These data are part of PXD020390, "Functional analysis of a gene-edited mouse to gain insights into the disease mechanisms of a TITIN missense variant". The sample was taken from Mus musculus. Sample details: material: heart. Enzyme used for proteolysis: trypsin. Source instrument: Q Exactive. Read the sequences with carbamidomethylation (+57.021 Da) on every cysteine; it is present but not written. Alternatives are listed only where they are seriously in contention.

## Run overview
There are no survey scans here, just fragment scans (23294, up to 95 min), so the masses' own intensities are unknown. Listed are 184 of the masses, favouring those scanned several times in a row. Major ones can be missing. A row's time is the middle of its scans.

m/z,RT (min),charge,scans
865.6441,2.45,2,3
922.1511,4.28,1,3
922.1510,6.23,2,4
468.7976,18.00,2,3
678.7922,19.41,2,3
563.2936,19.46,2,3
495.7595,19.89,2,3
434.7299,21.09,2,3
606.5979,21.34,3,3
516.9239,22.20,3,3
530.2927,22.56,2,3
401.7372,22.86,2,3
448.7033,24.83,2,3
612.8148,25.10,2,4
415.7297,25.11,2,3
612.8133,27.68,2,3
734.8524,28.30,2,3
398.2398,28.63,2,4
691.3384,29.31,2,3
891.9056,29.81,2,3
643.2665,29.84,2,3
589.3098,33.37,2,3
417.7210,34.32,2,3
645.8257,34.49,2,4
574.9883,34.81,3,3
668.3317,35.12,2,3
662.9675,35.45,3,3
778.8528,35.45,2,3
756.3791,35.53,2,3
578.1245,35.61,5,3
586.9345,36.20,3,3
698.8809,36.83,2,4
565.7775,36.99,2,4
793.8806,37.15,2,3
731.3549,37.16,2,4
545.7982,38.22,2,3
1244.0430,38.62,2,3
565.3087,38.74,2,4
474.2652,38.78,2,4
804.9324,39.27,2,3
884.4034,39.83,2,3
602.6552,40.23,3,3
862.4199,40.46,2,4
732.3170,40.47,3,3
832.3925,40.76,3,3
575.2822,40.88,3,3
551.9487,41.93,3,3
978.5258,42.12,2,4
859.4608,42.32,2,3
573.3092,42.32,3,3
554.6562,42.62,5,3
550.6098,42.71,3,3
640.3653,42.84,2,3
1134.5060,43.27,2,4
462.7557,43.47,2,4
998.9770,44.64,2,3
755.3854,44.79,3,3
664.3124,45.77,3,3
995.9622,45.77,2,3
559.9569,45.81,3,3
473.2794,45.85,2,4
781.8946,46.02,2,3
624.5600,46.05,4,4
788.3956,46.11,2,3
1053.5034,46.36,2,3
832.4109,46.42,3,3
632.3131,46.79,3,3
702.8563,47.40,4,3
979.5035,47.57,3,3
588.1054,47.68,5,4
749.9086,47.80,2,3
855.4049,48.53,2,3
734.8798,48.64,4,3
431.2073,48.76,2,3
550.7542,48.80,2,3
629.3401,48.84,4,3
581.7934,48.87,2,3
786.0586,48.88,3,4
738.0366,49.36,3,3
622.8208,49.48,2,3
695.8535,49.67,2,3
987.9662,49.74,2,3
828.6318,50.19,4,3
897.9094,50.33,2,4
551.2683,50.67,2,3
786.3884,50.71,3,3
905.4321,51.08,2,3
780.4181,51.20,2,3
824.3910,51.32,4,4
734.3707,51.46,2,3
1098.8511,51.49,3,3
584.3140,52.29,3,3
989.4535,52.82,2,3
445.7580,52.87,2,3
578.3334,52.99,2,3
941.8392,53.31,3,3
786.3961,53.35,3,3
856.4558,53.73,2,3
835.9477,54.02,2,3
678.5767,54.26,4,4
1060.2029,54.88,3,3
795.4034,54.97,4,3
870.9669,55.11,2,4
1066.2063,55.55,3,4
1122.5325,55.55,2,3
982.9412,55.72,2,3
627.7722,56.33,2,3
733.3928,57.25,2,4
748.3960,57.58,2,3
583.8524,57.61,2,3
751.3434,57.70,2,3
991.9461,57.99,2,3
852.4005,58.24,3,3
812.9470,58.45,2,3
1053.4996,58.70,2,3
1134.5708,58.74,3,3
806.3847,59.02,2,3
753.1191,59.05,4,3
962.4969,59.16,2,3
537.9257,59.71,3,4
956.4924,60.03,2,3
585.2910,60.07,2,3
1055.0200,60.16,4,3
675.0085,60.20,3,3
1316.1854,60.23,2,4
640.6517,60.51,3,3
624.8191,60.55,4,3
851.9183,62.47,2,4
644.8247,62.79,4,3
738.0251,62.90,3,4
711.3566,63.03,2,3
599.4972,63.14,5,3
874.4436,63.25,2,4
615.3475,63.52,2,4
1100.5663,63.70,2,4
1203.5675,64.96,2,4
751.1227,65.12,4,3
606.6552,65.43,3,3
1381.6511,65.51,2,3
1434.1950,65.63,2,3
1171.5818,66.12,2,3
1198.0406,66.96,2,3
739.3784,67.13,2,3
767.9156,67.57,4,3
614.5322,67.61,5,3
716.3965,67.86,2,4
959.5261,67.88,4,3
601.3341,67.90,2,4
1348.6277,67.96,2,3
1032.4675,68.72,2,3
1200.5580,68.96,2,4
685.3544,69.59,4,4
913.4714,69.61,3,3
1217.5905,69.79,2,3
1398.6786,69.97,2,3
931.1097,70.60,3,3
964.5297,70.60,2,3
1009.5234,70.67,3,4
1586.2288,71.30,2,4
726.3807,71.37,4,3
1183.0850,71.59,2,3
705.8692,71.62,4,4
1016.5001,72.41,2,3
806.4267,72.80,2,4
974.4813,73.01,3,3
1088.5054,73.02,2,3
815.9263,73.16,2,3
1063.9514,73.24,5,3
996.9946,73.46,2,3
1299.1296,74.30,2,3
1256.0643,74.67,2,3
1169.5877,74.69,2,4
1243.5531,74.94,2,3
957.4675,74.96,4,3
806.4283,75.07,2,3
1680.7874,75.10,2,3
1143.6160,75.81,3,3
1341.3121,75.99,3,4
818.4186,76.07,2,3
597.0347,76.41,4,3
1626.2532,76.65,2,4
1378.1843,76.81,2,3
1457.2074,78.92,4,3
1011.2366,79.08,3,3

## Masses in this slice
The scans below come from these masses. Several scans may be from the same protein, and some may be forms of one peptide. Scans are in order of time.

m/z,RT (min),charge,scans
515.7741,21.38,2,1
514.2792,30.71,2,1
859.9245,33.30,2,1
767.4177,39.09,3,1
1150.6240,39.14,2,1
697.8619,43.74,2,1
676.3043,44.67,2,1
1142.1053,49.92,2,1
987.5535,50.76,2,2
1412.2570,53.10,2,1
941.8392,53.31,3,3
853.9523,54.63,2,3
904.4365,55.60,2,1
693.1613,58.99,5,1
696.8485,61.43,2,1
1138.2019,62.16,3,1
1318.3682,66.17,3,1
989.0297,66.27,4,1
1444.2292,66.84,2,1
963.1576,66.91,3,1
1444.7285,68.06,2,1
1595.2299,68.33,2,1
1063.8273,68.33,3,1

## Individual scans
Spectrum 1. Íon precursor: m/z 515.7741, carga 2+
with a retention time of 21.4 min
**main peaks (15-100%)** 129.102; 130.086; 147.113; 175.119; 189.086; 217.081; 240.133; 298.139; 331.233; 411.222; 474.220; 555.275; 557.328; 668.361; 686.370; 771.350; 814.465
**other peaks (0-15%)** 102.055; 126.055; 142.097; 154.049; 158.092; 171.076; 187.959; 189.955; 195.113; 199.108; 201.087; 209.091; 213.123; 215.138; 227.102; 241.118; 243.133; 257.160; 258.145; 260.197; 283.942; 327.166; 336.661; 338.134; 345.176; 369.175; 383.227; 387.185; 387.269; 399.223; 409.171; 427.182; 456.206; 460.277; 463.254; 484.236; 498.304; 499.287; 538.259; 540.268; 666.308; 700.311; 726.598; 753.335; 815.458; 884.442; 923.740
Putative peptide: SEKEPEAIK (prob. 99%)
From: Titin (Ttn, A2ASS6)
Peak identities: 147.113: y1; 260.197: y2; 331.233: y3; 460.277: y4; 557.328: y5; 686.370: y6; 814.465: y7; 217.081: b2; 345.176: b3; 474.220: b4; 700.311: b6; 771.350: b7; 884.442: b8; 129.102: y1-H2O; 130.086: y1-NH3; 668.361: y6-H2O; 399.223: y7-NH3²⁺; 463.254: y8-H2O²⁺; 327.166: b3-H2O; 456.206: b4-H2O; 753.335: b7-H2O; 189.086: a2; 199.108: internal-EP-CO; 201.087: internal-EA; 209.091: internal-EP-H2O; 227.102: internal-EP; 240.133: internal-EK-H2O; 258.145: internal-EK; 298.139: internal-PEA; 369.175: internal-EKE-H2O; 387.185: internal-EKE; 411.222: internal-PEAI; 427.182: internal-EPEA; 484.236: internal-EKEP; 102.055: immonium E

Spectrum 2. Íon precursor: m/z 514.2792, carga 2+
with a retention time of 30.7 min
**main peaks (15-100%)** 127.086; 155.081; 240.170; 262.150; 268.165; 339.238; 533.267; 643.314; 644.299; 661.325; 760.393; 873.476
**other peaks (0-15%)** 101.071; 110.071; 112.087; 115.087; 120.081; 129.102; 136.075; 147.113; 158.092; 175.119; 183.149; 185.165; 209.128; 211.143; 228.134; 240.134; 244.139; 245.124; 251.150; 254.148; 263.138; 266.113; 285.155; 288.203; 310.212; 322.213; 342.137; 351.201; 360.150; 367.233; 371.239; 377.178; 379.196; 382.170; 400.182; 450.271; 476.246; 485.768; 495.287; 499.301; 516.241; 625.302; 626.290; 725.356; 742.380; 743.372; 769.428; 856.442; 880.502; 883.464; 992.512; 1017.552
Putative peptide: GPLVQGVDSR (prob. 99%)
From: Titin (Ttn, A2ASS6)
Peak identities: 175.119: y1; 262.150: y2; 377.178: y3; 476.246: y4; 533.267: y5; 661.325: y6; 760.393: y7; 873.476: y8; 485.768: y9²⁺; 155.081: b2; 268.165: b3; 367.233: b4; 495.287: b5; 158.092: y1-NH3; 244.139: y2-H2O; 245.124: y2-NH3; 360.150: y3-NH3; 516.241: y5-NH3; 643.314: y6-H2O; 644.299: y6-NH3; 742.380: y7-H2O; 743.372: y7-NH3; 127.086: a2; 240.170: a3; 339.238: a4; 183.149: internal-PL-CO; 211.143: internal-PL; 228.134: internal-VQ; 285.155: internal-VQG; 310.212: internal-PLV; 400.182: internal-QGVD; 101.071: immonium Q; 112.087: immonium R-NH3

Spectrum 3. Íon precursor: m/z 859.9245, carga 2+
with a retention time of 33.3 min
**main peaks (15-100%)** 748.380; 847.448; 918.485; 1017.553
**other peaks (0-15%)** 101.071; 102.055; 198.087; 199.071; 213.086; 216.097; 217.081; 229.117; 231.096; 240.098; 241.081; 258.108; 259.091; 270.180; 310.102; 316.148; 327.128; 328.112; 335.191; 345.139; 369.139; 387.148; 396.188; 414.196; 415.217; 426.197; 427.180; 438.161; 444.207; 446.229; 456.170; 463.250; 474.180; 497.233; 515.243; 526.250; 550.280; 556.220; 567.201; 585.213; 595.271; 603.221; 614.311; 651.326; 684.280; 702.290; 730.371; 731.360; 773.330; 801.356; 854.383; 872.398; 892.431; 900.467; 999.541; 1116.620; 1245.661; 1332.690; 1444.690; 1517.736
Putative peptide: EEQSEVVAVPTSQTSK (prob. 99%)
From: Titin (Ttn, A2ASS6)
Peak identities: 335.191: y3; 463.250: y4; 550.280: y5; 651.326: y6; 748.380: y7; 847.448: y8; 918.485: y9; 1017.553: y10; 1116.620: y11; 1245.661: y12; 1332.690: y13; 259.091: b2; 387.148: b3; 474.180: b4; 603.221: b5; 702.290: b6; 801.356: b7; 872.398: b8; 730.371: y7-H2O; 731.360: y7-NH3; 900.467: y9-H2O; 999.541: y10-H2O; 241.081: b2-H2O; 369.139: b3-H2O; 456.170: b4-H2O; 585.213: b5-H2O; 684.280: b6-H2O; 854.383: b8-H2O; 102.055: a1; 231.096: a2; 198.087: internal-QS-H2O; 199.071: internal-SE-H2O; 216.097: internal-QS; 217.081: internal-SE; 229.117: internal-EV; 240.098: internal-EQ-H2O; 258.108: internal-EQ; 270.180: internal-VVA; 316.148: internal-SEV; 327.128: internal-EQS-H2O; 345.139: internal-EQS; 414.196: internal-PTSQ; 415.217: internal-SEVV; 444.207: internal-QSEV; 515.243: internal-PTSQT; 101.071: immonium Q

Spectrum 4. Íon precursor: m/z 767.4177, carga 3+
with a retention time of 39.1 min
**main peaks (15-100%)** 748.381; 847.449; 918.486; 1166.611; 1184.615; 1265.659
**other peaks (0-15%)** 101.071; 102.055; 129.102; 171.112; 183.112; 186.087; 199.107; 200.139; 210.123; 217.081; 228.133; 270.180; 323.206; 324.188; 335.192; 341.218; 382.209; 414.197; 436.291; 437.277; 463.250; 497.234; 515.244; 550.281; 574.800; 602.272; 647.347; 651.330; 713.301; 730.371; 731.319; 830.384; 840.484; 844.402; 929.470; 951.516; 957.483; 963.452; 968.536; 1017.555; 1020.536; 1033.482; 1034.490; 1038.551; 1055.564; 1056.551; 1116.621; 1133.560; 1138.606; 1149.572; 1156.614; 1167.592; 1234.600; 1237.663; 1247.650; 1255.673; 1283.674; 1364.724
Compared with scan 3, this peptide measures about 581.40 Da heavier. Shared peaks include scan 3's y4, y5, y6, y7, y8, y9, y10 and y11. Moved by the same mass: that scan's b2 to 840.484 (b7 here), b3 to 968.536 (b8 here), b4 to 1055.564 (b9 here), b5 to 1184.615 (b10 here), b6 to 1283.674 (b11 here).
Putative peptide: QVLLKEEQSEVVAVPTSQTSK (prob. 99%)
From: Titin (Ttn, A2ASS6)
Peak identities: 335.192: y3; 463.250: y4; 550.281: y5; 651.330: y6; 748.381: y7; 847.449: y8; 918.486: y9; 1017.555: y10; 1116.621: y11; 228.133: b2; 341.218: b3; 840.484: b7; 968.536: b8; 1055.564: b9; 1184.615: b10; 1283.674: b11; 129.102: y1-H2O; 730.371: y7-H2O; 210.123: b2-H2O; 323.206: b3-H2O; 324.188: b3-NH3; 436.291: b4-H2O; 437.277: b4-NH3; 951.516: b8-NH3; 1038.551: b9-NH3; 1166.611: b10-H2O; 1167.592: b10-NH3; 1265.659: b11-H2O; 101.071: a1; 200.139: a2; 1156.614: a10; 171.112: internal-VA; 199.107: internal-PT; 217.081: internal-SE; 270.180: internal-VVA; 414.197: internal-PTSQ; 515.244: internal-KEEQ; 602.272: internal-PTSQTS; 102.055: immonium E

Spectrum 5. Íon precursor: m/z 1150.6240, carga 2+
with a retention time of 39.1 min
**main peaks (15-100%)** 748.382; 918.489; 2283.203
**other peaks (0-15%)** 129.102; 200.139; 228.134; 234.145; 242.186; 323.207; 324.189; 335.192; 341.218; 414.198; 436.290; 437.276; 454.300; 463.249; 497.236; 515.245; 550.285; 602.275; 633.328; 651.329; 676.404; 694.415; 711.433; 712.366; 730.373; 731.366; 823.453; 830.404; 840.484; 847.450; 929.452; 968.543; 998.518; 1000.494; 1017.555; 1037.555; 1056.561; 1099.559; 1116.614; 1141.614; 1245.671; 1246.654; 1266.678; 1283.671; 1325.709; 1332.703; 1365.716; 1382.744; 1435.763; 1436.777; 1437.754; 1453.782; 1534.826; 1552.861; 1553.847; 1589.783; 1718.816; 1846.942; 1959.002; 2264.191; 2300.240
The same neutral mass as scan 4, in a different charge state and at about the same time. Recurring here: that scan's y4, y5, y6, y7, y8, y9, y10 and y11.
Putative peptide: QVLLKEEQSEVVAVPTSQTSK (prob. 99%)
From: Titin (Ttn, A2ASS6)
Peak identities: 234.145: y2; 335.192: y3; 463.249: y4; 550.285: y5; 651.329: y6; 748.382: y7; 847.450: y8; 918.489: y9; 1017.555: y10; 1116.614: y11; 1245.671: y12; 1332.703: y13; 1589.783: y15; 1718.816: y16; 1846.942: y17; 228.134: b2; 341.218: b3; 454.300: b4; 711.433: b6; 840.484: b7; 968.543: b8; 1283.671: b11; 1382.744: b12; 1453.782: b13; 1552.861: b14; 129.102: y1-H2O; 633.328: y6-H2O; 730.373: y7-H2O; 731.366: y7-NH3; 323.207: b3-H2O; 324.189: b3-NH3; 436.290: b4-H2O; 437.276: b4-NH3; 694.415: b6-NH3; 823.453: b7-NH3; 1037.555: b9-H2O; 1266.678: b11-NH3; 1365.716: b12-NH3; 1435.763: b13-H2O; 1436.777: b13-NH3; 1534.826: b14-H2O; 200.139: a2; 1141.614: p-H2O²⁺; 2300.240: p; 242.186: internal-LK; 414.198: internal-PTSQ; 515.245: internal-KEEQ; 602.275: internal-PTSQTS

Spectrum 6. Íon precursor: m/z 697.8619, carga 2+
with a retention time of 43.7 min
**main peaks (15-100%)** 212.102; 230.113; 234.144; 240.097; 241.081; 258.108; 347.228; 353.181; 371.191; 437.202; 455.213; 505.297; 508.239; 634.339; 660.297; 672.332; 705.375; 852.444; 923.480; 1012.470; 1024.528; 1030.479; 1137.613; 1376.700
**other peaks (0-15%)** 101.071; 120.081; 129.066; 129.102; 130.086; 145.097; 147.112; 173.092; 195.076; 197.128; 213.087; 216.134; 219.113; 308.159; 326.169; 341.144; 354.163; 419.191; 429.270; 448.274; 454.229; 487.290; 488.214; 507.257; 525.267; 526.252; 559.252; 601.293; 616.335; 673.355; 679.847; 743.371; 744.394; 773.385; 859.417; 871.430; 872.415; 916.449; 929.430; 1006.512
Putative peptide: QEITAFAEGTISK (prob. 99%)
From: Titin (Ttn, A2ASS6)
Peak identities: 147.112: y1; 234.144: y2; 347.228: y3; 448.274: y4; 505.297: y5; 634.339: y6; 705.375: y7; 852.444: y8; 923.480: y9; 1024.528: y10; 1137.613: y11; 258.108: b2; 371.191: b3; 129.102: y1-H2O; 130.086: y1-NH3; 216.134: y2-H2O; 487.290: y5-H2O; 1006.512: y10-H2O; 240.097: b2-H2O; 241.081: b2-NH3; 353.181: b3-H2O; 354.163: b3-NH3; 454.229: b4-H2O; 455.213: b4-NH3; 525.267: b5-H2O; 526.252: b5-NH3; 672.332: b6-H2O; 743.371: b7-H2O; 872.415: b8-H2O; 929.430: b9-H2O; 1030.479: b10-H2O; 101.071: a1; 230.113: a2; 145.097: internal-TA-CO; 173.092: internal-TA; 219.113: internal-AF; 419.191: internal-AFAE; 120.081: immonium F

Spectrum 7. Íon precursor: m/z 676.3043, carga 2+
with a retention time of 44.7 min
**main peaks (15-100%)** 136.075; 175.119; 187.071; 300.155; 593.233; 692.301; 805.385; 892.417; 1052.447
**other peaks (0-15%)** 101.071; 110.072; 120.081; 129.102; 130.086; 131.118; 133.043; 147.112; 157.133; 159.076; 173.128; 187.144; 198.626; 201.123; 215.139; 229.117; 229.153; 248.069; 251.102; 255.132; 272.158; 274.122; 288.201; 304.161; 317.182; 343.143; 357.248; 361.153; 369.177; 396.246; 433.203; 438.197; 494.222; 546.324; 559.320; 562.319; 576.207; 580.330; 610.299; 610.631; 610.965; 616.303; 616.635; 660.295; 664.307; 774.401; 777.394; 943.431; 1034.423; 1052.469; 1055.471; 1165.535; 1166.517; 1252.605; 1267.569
Putative peptide: DALCSIVCEER (prob. 99%)
From: Titin (Ttn, A2ASS6)
Peak identities: 175.119: y1; 304.161: y2; 433.203: y3; 593.233: y4; 692.301: y5; 805.385: y6; 892.417: y7; 1052.447: y8; 1165.535: y9; 187.071: b2; 300.155: b3; 660.295: b6; 576.207: y4-NH3; 438.197: y7-NH3²⁺; 159.076: a2; 272.158: a3; 173.128: internal-SI-CO; 201.123: internal-SI; 248.069: internal-CS; 274.122: internal-LC; 343.143: internal-LCS-H2O; 361.153: internal-LCS; 133.043: immonium C(cam)

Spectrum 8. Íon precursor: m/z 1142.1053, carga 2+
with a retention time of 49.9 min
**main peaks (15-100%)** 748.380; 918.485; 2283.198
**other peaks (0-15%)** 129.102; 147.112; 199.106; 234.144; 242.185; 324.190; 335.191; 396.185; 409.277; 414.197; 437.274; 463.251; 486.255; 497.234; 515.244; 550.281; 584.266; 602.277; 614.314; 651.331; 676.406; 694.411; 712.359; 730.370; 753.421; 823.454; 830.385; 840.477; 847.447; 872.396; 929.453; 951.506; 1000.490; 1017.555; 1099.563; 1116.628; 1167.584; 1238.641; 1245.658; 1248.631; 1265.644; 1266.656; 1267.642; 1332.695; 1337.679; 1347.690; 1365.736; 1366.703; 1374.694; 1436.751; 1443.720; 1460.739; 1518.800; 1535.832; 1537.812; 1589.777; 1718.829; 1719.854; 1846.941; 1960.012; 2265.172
Compared with scan 4, this peptide measures about 17.04 Da lighter. Recurring here: scan 4's y4, y5, y6, y7, y8, y9, y10 and y11. Moved by the same mass: that scan's b3 to 324.190, b7 to 823.454, b8 to 951.506, b10 to 1167.584, b11 to 1266.656.
Putative peptide: (-17.03)-QVLLKEEQSEVVAVPTSQTSK (prob. 99%)
From: Titin (Ttn, A2ASS6)
Peak identities: 147.112: y1; 234.144: y2; 335.191: y3; 463.251: y4; 550.281: y5; 651.331: y6; 748.380: y7; 847.447: y8; 918.485: y9; 1017.555: y10; 1116.628: y11; 1245.658: y12; 1332.695: y13; 1460.739: y14; 1589.777: y15; 1718.829: y16; 1846.941: y17; 1960.012: y18; 324.190: b3; 437.274: b4; 694.411: b6; 823.454: b7; 951.506: b8; 1167.584: b10; 1266.656: b11; 1365.736: b12; 1436.751: b13; 1535.832: b14; 129.102: y1-H2O; 730.370: y7-H2O; 1443.720: y14-NH3; 676.406: b6-H2O; 1248.631: b11-H2O; 1518.800: b14-NH3; 409.277: a4; 2283.198: p; 199.106: internal-PT; 242.185: internal-LK; 414.197: internal-PTSQ; 515.244: internal-KEEQ; 602.277: internal-PTSQTS

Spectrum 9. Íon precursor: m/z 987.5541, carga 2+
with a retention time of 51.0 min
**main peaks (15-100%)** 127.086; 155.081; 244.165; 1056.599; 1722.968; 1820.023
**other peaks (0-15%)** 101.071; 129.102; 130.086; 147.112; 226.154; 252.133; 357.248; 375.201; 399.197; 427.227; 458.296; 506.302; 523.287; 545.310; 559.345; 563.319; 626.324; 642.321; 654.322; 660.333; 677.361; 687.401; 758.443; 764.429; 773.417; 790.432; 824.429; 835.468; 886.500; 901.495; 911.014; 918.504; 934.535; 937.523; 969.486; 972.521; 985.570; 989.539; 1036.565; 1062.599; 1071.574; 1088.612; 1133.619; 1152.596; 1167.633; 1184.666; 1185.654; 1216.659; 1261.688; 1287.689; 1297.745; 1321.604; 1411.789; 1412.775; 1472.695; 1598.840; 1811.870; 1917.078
Putative peptide: GPPPTLNLQAVQAQTTLPK (prob. 99%)
From: Titin (Ttn, A2ASS6)
Peak identities: 147.112: y1; 244.165: y2; 357.248: y3; 458.296: y4; 559.345: y5; 687.401: y6; 758.443: y7; 886.500: y8; 985.570: y9; 1056.599: y10; 1184.666: y11; 1297.745: y12; 1411.789: y13; 1722.968: y16; 1820.023: y17; 1917.078: y18; 155.081: b2; 252.133: b3; 563.319: b6; 677.361: b7; 918.504: b9; 989.539: b10; 1088.612: b11; 1216.659: b12; 1287.689: b13; 129.102: y1-H2O; 130.086: y1-NH3; 226.154: y2-H2O; 1167.633: y11-NH3; 545.310: b6-H2O; 660.333: b7-NH3; 773.417: b8-NH3; 972.521: b10-NH3; 1071.574: b11-NH3; 127.086: a2; 427.227: internal-NLQA; 523.287: internal-PPTLN; 101.071: immonium Q

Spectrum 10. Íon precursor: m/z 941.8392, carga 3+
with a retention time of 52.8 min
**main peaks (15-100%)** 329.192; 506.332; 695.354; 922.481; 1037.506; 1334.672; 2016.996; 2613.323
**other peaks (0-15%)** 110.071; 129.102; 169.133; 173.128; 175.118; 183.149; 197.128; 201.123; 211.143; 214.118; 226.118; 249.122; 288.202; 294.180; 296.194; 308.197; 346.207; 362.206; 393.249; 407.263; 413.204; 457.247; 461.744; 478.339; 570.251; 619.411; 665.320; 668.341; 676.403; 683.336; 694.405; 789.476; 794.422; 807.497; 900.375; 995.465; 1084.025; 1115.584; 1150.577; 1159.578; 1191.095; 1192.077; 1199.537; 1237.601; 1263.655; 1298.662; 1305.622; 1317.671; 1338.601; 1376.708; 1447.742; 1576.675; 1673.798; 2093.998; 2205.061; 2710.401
Putative peptide: LPPVVLSTPQGTGELPSIDGAVHTQPGR (prob. 99%)
From: Titin (Ttn, A2ASS6)
Peak identities: 175.118: y1; 329.192: y3; 457.247: y4; 695.354: y6; 794.422: y7; 922.481: y9; 461.744: y9²⁺; 1037.506: y10; 1150.577: y11; 1237.601: y12; 1334.672: y13; 1447.742: y14; 2016.996: y20; 2205.061: y22; 1159.578: y23²⁺; 2613.323: y26; 2710.401: y27; 211.143: b2; 308.197: b3; 407.263: b4; 506.332: b5; 619.411: b6; 807.497: b8; 1298.662: y26-NH3²⁺; 789.476: b8-H2O; 183.149: a2; 478.339: a5; 169.133: internal-PV-CO; 173.128: internal-LS-CO; 197.128: internal-PV; 201.123: internal-LS; 226.118: internal-PQ; 294.180: internal-PPV; 296.194: internal-PVV; 393.249: internal-PPVV; 413.204: internal-PSID; 570.251: internal-PQGTGE; 110.071: immonium H

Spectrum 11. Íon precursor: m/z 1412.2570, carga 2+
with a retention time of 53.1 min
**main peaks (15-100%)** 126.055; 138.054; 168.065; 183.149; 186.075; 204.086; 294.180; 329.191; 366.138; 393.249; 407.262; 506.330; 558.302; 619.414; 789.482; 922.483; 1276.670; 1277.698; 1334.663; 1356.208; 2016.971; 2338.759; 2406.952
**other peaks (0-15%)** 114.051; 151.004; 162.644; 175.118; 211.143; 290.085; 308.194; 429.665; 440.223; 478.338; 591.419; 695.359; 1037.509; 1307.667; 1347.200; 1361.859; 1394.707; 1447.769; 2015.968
Same neutral mass as scan 10, at another charge and at about the same time. Recurring here: scan 10's y1, y3, y6, y9, y10, y13, y14 and y20.
Putative peptide: LPPVVLSTPQGTGELPSIDGAVHTQPGR (prob. 99%)
From: Titin (Ttn, A2ASS6)
Peak identities: 175.118: y1; 329.191: y3; 558.302: y5; 695.359: y6; 922.483: y9; 1037.509: y10; 1334.663: y13; 1447.769: y14; 2016.971: y20; 211.143: b2; 308.194: b3; 407.262: b4; 506.330: b5; 619.414: b6; 440.223: y4-NH3; 1347.200: y27-NH3²⁺; 789.482: b8-H2O; 183.149: a2; 478.338: a5; 591.419: a6; 294.180: internal-PPV; 393.249: internal-PPVV

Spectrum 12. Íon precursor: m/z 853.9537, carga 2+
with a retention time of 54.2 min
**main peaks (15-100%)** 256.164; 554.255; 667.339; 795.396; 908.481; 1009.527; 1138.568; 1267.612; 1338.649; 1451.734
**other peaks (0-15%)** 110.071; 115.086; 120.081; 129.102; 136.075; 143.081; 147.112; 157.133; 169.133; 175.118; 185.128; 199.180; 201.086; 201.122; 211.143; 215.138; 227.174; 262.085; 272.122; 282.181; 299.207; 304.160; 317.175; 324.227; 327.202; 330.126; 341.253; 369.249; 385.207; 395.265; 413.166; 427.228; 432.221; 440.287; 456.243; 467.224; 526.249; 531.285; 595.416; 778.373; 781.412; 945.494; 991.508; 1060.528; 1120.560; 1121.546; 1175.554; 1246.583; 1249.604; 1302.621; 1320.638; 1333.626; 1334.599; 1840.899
Putative peptide: AALIAEETLQLSYER (prob. 99%)
From: Titin (Ttn, A2ASS6)
Peak identities: 175.118: y1; 304.160: y2; 467.224: y3; 554.255: y4; 667.339: y5; 795.396: y6; 908.481: y7; 1009.527: y8; 1138.568: y9; 1267.612: y10; 1338.649: y11; 1451.734: y12; 143.081: b2; 256.164: b3; 369.249: b4; 440.287: b5; 778.373: y6-NH3; 1120.560: y9-H2O; 1121.546: y9-NH3; 1249.604: y10-H2O; 1320.638: y11-H2O; 781.412: b8-H2O; 115.086: a2; 341.253: a4; 157.133: internal-AL-CO; 185.128: internal-AL; 201.086: internal-AE; 201.122: internal-LS; 215.138: internal-TL; 330.126: internal-AEE; 136.075: immonium Y
Looks chimeric with: LLFSADDSEVVVGAER, charge 2, m/z 853.93; its peaks: 227.174: b2; 432.221: y4; 531.285: y5; 945.494: y9; 1060.528: y10; 1175.554: y11; 1246.583: y12; 1333.626: y13

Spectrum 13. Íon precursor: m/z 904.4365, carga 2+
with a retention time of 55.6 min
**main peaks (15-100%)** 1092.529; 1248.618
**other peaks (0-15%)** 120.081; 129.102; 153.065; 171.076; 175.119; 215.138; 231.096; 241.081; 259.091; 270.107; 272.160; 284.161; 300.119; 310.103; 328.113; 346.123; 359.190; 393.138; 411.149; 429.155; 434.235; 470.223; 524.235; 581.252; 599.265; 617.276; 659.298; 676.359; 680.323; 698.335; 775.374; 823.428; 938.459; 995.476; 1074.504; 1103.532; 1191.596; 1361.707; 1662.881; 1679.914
Putative peptide: EESTLGVPGDFLETSAR (prob. 99%)
From: Titin (Ttn, A2ASS6)
Peak identities: 175.119: y1; 434.235: y4; 676.359: y6; 823.428: y7; 938.459: y8; 995.476: y9; 1092.529: y10; 1191.596: y11; 1248.618: y12; 1361.707: y13; 259.091: b2; 346.123: b3; 617.276: b6; 241.081: b2-H2O; 328.113: b3-H2O; 599.265: b6-H2O; 698.335: b7-H2O; 231.096: a2; 215.138: internal-TL; 270.107: internal-PGD; 272.160: internal-TLG; 359.190: internal-STLG; 659.298: internal-PGDFLE; 120.081: immonium F

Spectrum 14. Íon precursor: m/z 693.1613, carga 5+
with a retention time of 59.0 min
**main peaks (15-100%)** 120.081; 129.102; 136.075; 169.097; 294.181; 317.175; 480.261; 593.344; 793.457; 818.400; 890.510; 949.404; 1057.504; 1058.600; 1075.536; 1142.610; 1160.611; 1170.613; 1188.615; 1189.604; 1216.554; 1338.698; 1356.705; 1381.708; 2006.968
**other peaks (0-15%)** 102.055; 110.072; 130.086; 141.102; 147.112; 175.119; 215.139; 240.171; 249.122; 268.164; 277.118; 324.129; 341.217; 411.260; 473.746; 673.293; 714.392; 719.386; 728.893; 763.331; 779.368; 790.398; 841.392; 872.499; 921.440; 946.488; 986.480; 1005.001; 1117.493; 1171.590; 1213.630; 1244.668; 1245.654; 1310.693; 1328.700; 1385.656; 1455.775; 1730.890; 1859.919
Putative peptide: ELKPVHCGPGIPAVFEYSVHGEPAPTVLWFK (prob. 99%)
From: Titin (Ttn, A2ASS6)
Peak identities: 147.112: y1; 294.181: y2; 480.261: y3; 593.344: y4; 793.457: y6; 890.510: y7; 1058.600: y9; 1244.668: y11; 1381.708: y12; 1730.890: y15; 1859.919: y16; 1075.536: b10; 1188.615: b11; 1356.705: b13; 1455.775: b14; 129.102: y1-H2O; 130.086: y1-NH3; 872.499: y7-H2O; 1213.630: y22-H2O²⁺; 1170.613: b11-H2O; 1171.590: b11-NH3; 1338.698: b13-H2O; 719.386: b14-H2O²⁺; 102.055: a1; 215.139: a2; 141.102: internal-PA-CO; 169.097: internal-PA; 249.122: internal-FE-CO; 268.164: internal-PGI; 277.118: internal-FE; 324.129: internal-HGE; 411.260: internal-PTVL; 110.072: immonium H; 120.081: immonium F; 136.075: immonium Y

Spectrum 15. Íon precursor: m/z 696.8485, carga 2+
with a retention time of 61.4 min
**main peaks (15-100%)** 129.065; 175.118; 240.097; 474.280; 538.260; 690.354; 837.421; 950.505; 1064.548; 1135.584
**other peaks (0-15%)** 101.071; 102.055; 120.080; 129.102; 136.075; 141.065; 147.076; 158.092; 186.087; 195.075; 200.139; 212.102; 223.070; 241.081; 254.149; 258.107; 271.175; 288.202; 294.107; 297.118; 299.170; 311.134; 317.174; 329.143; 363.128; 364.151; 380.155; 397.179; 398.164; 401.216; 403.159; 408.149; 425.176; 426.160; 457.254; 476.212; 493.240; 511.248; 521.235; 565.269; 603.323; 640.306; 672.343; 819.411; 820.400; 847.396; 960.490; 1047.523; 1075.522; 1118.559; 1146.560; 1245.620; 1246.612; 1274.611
Putative peptide: EQANLFSEWLR (prob. 99%)
From: Titin (Ttn, A2ASS6)
Peak identities: 175.118: y1; 288.202: y2; 474.280: y3; 603.323: y4; 690.354: y5; 837.421: y6; 950.505: y7; 1064.548: y8; 1135.584: y9; 258.107: b2; 329.143: b3; 158.092: y1-NH3; 271.175: y2-NH3; 457.254: y3-NH3; 672.343: y5-H2O; 819.411: y6-H2O; 820.400: y6-NH3; 1047.523: y8-NH3; 1118.559: y9-NH3; 1246.612: y10-NH3; 240.097: b2-H2O; 241.081: b2-NH3; 311.134: b3-H2O; 425.176: b4-H2O; 426.160: b4-NH3; 538.260: b5-H2O; 102.055: a1; 186.087: internal-AN; 299.170: internal-ANL; 364.151: internal-FSE; 403.159: internal-SEW; 101.071: immonium Q; 120.080: immonium F

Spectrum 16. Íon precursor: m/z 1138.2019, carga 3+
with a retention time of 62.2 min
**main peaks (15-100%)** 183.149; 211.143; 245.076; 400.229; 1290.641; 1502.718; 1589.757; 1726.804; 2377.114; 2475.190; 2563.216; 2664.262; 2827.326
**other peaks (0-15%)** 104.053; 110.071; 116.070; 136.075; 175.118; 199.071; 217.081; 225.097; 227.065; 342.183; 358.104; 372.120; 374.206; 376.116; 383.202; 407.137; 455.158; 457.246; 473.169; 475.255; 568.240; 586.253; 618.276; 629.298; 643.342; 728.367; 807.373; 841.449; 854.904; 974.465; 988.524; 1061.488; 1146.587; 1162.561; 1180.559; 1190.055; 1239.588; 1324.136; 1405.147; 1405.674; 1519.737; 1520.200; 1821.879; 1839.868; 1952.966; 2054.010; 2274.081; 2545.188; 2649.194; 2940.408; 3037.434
Putative peptide: EDMPLYTSVCYTIIHSPDGSGTFIVNDPQR (prob. 99%)
From: Titin (Ttn, A2ASS6)
Peak identities: 175.118: y1; 400.229: y3; 629.298: y5; 728.367: y6; 841.449: y7; 988.524: y8; 1146.587: y10; 1290.641: y12; 1405.674: y13; 1502.718: y14; 1589.757: y15; 1726.804: y16; 1952.966: y18; 2054.010: y19; 2377.114: y21; 2563.216: y23; 2664.262: y24; 2827.326: y25; 2940.408: y26; 245.076: b2; 376.116: b3; 473.169: b4; 586.253: b5; 383.202: y3-NH3; 854.904: y16-H2O²⁺; 1821.879: y17-H2O; 2545.188: y23-H2O; 227.065: b2-H2O; 358.104: b3-H2O; 455.158: b4-H2O; 568.240: b5-H2O; 217.081: a2; 183.149: internal-PL-CO; 211.143: internal-PL; 225.097: internal-HS; 342.183: internal-MPL; 374.206: internal-PLY; 475.255: internal-PLYT; 104.053: immonium M; 110.071: immonium H; 136.075: immonium Y

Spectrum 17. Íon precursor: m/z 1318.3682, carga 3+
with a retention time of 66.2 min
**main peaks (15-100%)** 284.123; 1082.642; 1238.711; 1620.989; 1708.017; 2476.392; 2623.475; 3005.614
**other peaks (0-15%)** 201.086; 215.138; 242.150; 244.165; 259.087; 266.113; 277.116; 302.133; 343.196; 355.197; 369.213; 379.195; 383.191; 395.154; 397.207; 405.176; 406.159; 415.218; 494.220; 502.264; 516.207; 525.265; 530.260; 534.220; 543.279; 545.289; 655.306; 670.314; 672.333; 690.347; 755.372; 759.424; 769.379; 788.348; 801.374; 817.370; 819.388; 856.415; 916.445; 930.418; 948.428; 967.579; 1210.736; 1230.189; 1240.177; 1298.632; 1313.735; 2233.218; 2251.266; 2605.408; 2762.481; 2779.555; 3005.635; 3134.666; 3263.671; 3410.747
Putative peptide: EATLQFEEPEGVFPGASSAAQVSPVTIKPLITLTAEPK (prob. 90%)
From: Titin (Ttn, A2ASS6)
Peak identities: 244.165: y2; 545.289: y5; 759.424: y7; 1082.642: y10; 1210.736: y11; 1620.989: y15; 1708.017: y16; 2251.266: y22; 2476.392: y25; 1238.711: y25²⁺; 2623.475: y26; 2779.555: y28; 3005.635: y30; 3134.666: y31; 201.086: b2; 302.133: b3; 415.218: b4; 543.279: b5; 690.347: b6; 819.388: b7; 948.428: b8; 355.197: y3-H2O; 967.579: y9-H2O; 1230.189: y25-NH3²⁺; 284.123: b3-H2O; 397.207: b4-H2O; 525.265: b5-H2O; 672.333: b6-H2O; 801.374: b7-H2O; 930.418: b8-H2O; 215.138: internal-TL; 242.150: internal-LQ; 277.116: internal-FE; 343.196: internal-TLQ; 383.191: internal-PEGV; 405.176: internal-QFE; 406.159: internal-FEE; 530.260: internal-PEGVF; 534.220: internal-QFEE

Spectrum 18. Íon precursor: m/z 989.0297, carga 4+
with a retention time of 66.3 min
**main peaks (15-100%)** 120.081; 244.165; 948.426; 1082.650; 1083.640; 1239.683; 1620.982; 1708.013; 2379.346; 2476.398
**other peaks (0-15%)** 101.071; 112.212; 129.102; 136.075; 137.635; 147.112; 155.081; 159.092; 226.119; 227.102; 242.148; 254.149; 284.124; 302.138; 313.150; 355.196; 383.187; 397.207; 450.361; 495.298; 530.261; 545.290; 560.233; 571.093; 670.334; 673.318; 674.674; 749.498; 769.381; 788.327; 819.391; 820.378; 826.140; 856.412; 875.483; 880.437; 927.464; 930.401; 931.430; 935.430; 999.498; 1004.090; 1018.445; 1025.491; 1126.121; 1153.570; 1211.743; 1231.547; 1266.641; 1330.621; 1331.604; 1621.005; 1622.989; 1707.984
Same neutral mass as scan 17, at another charge and at about the same time. Shared peaks include scan 17's b7, b8, y2, y5, y10, y15, y16 and y25.
Putative peptide: EATLQFEEPEGVFPGASSAAQVSPVTIKPLITLTAEPK (prob. 90%)
From: Titin (Ttn, A2ASS6)
Peak identities: 147.112: y1; 244.165: y2; 545.290: y5; 1082.650: y10; 1621.005: y15; 1708.013: y16; 2379.346: y24; 2476.398: y25; 826.140: y25³⁺; 302.138: b3; 819.391: b7; 948.426: b8; 1231.547: b11; 1330.621: b12; 129.102: y1-H2O; 355.196: y3-H2O; 284.124: b3-H2O; 397.207: b4-H2O; 673.318: b6-NH3; 155.081: internal-PG; 226.119: internal-PGA; 227.102: internal-EP; 242.148: internal-LQ; 313.150: internal-PGAS; 530.261: internal-PEGVF; 101.071: immonium Q; 120.081: immonium F

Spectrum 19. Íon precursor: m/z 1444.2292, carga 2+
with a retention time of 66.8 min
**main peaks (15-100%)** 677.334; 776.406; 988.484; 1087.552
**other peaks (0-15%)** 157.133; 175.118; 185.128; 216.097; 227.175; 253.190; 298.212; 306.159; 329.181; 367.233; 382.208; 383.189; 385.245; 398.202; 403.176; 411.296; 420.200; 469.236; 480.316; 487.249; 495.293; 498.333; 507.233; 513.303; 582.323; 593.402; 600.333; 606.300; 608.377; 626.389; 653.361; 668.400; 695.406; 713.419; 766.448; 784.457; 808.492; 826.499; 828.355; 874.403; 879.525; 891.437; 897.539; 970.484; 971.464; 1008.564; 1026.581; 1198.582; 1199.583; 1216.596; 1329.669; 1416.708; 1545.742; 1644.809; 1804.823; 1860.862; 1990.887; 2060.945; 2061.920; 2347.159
Putative peptide: ALLLSQSLAEGCVESLEVPDVAVSNMR (prob. 99%)
From: Titin (Ttn, A2ASS6)
Peak identities: 175.118: y1; 306.159: y2; 420.200: y3; 507.233: y4; 606.300: y5; 677.334: y6; 776.406: y7; 891.437: y8; 988.484: y9; 1087.552: y10; 1216.596: y11; 1329.669: y12; 1416.708: y13; 1545.742: y14; 1644.809: y15; 1990.887: y18; 185.128: b2; 298.212: b3; 411.296: b4; 498.333: b5; 626.389: b6; 713.419: b7; 826.499: b8; 897.539: b9; 1026.581: b10; 403.176: y3-NH3; 874.403: y8-NH3; 970.484: y9-H2O; 971.464: y9-NH3; 1198.582: y11-H2O; 1199.583: y11-NH3; 480.316: b5-H2O; 608.377: b6-H2O; 695.406: b7-H2O; 808.492: b8-H2O; 879.525: b9-H2O; 1008.564: b10-H2O; 157.133: a2; 216.097: internal-SQ; 227.175: internal-LL; 329.181: internal-LSQ; 383.189: internal-PDVA

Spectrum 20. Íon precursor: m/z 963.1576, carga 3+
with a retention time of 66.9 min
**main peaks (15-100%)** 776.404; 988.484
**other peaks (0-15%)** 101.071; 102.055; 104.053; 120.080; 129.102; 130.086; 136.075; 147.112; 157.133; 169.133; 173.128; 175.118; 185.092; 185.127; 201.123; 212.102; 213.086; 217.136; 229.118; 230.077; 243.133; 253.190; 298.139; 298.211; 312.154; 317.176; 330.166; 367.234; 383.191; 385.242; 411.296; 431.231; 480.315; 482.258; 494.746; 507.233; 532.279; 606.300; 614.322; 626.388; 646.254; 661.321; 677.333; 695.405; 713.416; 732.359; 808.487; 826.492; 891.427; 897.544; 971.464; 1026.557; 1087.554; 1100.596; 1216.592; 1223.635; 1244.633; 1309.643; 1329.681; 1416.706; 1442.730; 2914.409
Same neutral mass as scan 19, in a different charge state and at about the same time. Shared peaks include scan 19's y6, y7, y8, y9, y10, y11, y12 and y13.
Putative peptide: ALLLSQSLAEGCVESLEVPDVAVSNMR (prob. 99%)
From: Titin (Ttn, A2ASS6)
Peak identities: 175.118: y1; 507.233: y4; 606.300: y5; 677.333: y6; 776.404: y7; 891.427: y8; 988.484: y9; 494.746: y9²⁺; 1087.554: y10; 1216.592: y11; 1329.681: y12; 1416.706: y13; 185.127: b2; 298.211: b3; 411.296: b4; 626.388: b6; 713.416: b7; 826.492: b8; 897.544: b9; 330.166: y6-H2O²⁺; 971.464: y9-NH3; 480.315: b5-H2O; 695.405: b7-H2O; 808.487: b8-H2O; 157.133: a2; 173.128: internal-LS-CO; 185.092: internal-PD-CO; 201.123: internal-LS; 213.086: internal-PD; 229.118: internal-VE; 243.133: internal-LE; 312.154: internal-VPD; 383.191: internal-PDVA; 482.258: internal-PDVAV; 101.071: immonium Q; 102.055: immonium E; 104.053: immonium M

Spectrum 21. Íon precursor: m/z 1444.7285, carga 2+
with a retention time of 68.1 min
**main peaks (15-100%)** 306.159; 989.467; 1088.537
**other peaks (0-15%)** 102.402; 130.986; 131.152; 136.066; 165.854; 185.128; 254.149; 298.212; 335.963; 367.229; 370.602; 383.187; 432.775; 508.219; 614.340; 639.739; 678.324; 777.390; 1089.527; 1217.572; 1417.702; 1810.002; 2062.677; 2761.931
Relative to scan 20, the neutral mass is about 0.99 Da heavier. The peaks in common include that scan's b2 and b3. Moved by the same mass: scan 20's y4 to 508.219, y6 to 678.324, y7 to 777.390, y9 to 989.467, y10 to 1088.537.
Putative peptide: ALLLSQSLAEGCVESLEVPDVAVSN(+0.98)MR (prob. 90%)
From: Titin (Ttn, A2ASS6)
Peak identities: 306.159: y2; 508.219: y4; 678.324: y6; 777.390: y7; 989.467: y9; 1088.537: y10; 1217.572: y11; 1417.702: y13; 185.128: b2; 298.212: b3

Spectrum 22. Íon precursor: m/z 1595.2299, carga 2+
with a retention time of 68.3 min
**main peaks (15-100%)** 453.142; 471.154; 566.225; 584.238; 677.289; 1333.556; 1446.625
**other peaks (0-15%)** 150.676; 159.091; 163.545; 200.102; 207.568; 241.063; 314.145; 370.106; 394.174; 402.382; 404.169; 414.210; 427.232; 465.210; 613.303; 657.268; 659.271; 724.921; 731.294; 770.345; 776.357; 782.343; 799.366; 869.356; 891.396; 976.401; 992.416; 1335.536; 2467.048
Putative peptide: AQNLWGESTCAAELLVLPEDTDVPDASCK (prob. 90%)
From: Titin (Ttn, A2ASS6)
Peak identities: 394.174: y3; 465.210: y4; 677.289: y6; 776.357: y7; 891.396: y8; 992.416: y9; 1333.556: y12; 1446.625: y13; 200.102: b2; 314.145: b3; 427.232: b4; 613.303: b5; 799.366: b7; 659.271: y6-H2O; 782.343: b7-NH3; 414.210: internal-NLW; 657.268: internal-PEDTDV; 159.091: immonium W

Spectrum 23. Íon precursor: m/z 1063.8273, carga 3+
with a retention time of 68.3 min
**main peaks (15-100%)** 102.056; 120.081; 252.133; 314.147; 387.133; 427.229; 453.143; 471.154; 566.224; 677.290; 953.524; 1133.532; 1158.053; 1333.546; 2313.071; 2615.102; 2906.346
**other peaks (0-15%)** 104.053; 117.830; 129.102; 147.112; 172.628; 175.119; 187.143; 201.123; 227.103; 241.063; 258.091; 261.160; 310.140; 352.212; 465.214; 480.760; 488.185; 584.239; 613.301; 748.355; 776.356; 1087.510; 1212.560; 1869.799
The same neutral mass as scan 22, at another charge and at about the same time. The peaks in common include that scan's b3, b4, b5, y4, y6, y7 and y12.
Putative peptide: AQNLWGESTCAAELLVLPEDTDVPDASCK (prob. 90%)
From: Titin (Ttn, A2ASS6)
Peak identities: 147.112: y1; 465.214: y4; 677.290: y6; 776.356: y7; 1333.546: y12; 314.147: b3; 427.229: b4; 613.301: b5; 129.102: y1-H2O; 102.056: immonium E

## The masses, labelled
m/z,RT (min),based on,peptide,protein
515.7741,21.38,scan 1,SEKEPEAIK,Ttn
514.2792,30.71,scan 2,GPLVQGVDSR,Ttn
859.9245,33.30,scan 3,EEQSEVVAVPTSQTSK,Ttn
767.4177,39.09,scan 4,QVLLKEEQSEVVAVPTSQTSK,Ttn
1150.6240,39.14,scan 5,QVLLKEEQSEVVAVPTSQTSK,Ttn
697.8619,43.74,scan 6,QEITAFAEGTISK,Ttn
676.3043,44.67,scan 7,DALCSIVCEER,Ttn
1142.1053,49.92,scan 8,(-17.03)-QVLLKEEQSEVVAVPTSQTSK,Ttn
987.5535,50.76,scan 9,GPPPTLNLQAVQAQTTLPK,Ttn
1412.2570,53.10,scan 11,LPPVVLSTPQGTGELPSIDGAVHTQPGR,Ttn
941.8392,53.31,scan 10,LPPVVLSTPQGTGELPSIDGAVHTQPGR,Ttn
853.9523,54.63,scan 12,AALIAEETLQLSYER,Ttn
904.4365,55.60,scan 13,EESTLGVPGDFLETSAR,Ttn
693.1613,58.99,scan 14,ELKPVHCGPGIPAVFEYSVHGEPAPTVLWFK,Ttn
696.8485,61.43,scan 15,EQANLFSEWLR,Ttn
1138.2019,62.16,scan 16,EDMPLYTSVCYTIIHSPDGSGTFIVNDPQR,Ttn
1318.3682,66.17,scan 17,EATLQFEEPEGVFPGASSAAQVSPVTIKPLITLTAEPK,Ttn
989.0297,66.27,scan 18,EATLQFEEPEGVFPGASSAAQVSPVTIKPLITLTAEPK,Ttn
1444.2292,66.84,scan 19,ALLLSQSLAEGCVESLEVPDVAVSNMR,Ttn
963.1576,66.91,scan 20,ALLLSQSLAEGCVESLEVPDVAVSNMR,Ttn
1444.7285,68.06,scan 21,ALLLSQSLAEGCVESLEVPDVAVSN(+0.98)MR,Ttn
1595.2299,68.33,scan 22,AQNLWGESTCAAELLVLPEDTDVPDASCK,Ttn
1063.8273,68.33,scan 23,AQNLWGESTCAAELLVLPEDTDVPDASCK,Ttn

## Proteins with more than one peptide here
- Scans 1, 2, 3, 4, 5, 6, 7, 8, 9, 10, 11, 12, 13, 14, 15, 16, 17, 18, 19, 20, 21, 22 and 23: 16 peptides of Titin (Ttn, A2ASS6). These scans cover residues 3630-3690, 3700-3783, 3801-3885, 3925-3951, 4002-4031, 4074-4084 and 4139-4149 of its 35213 residues.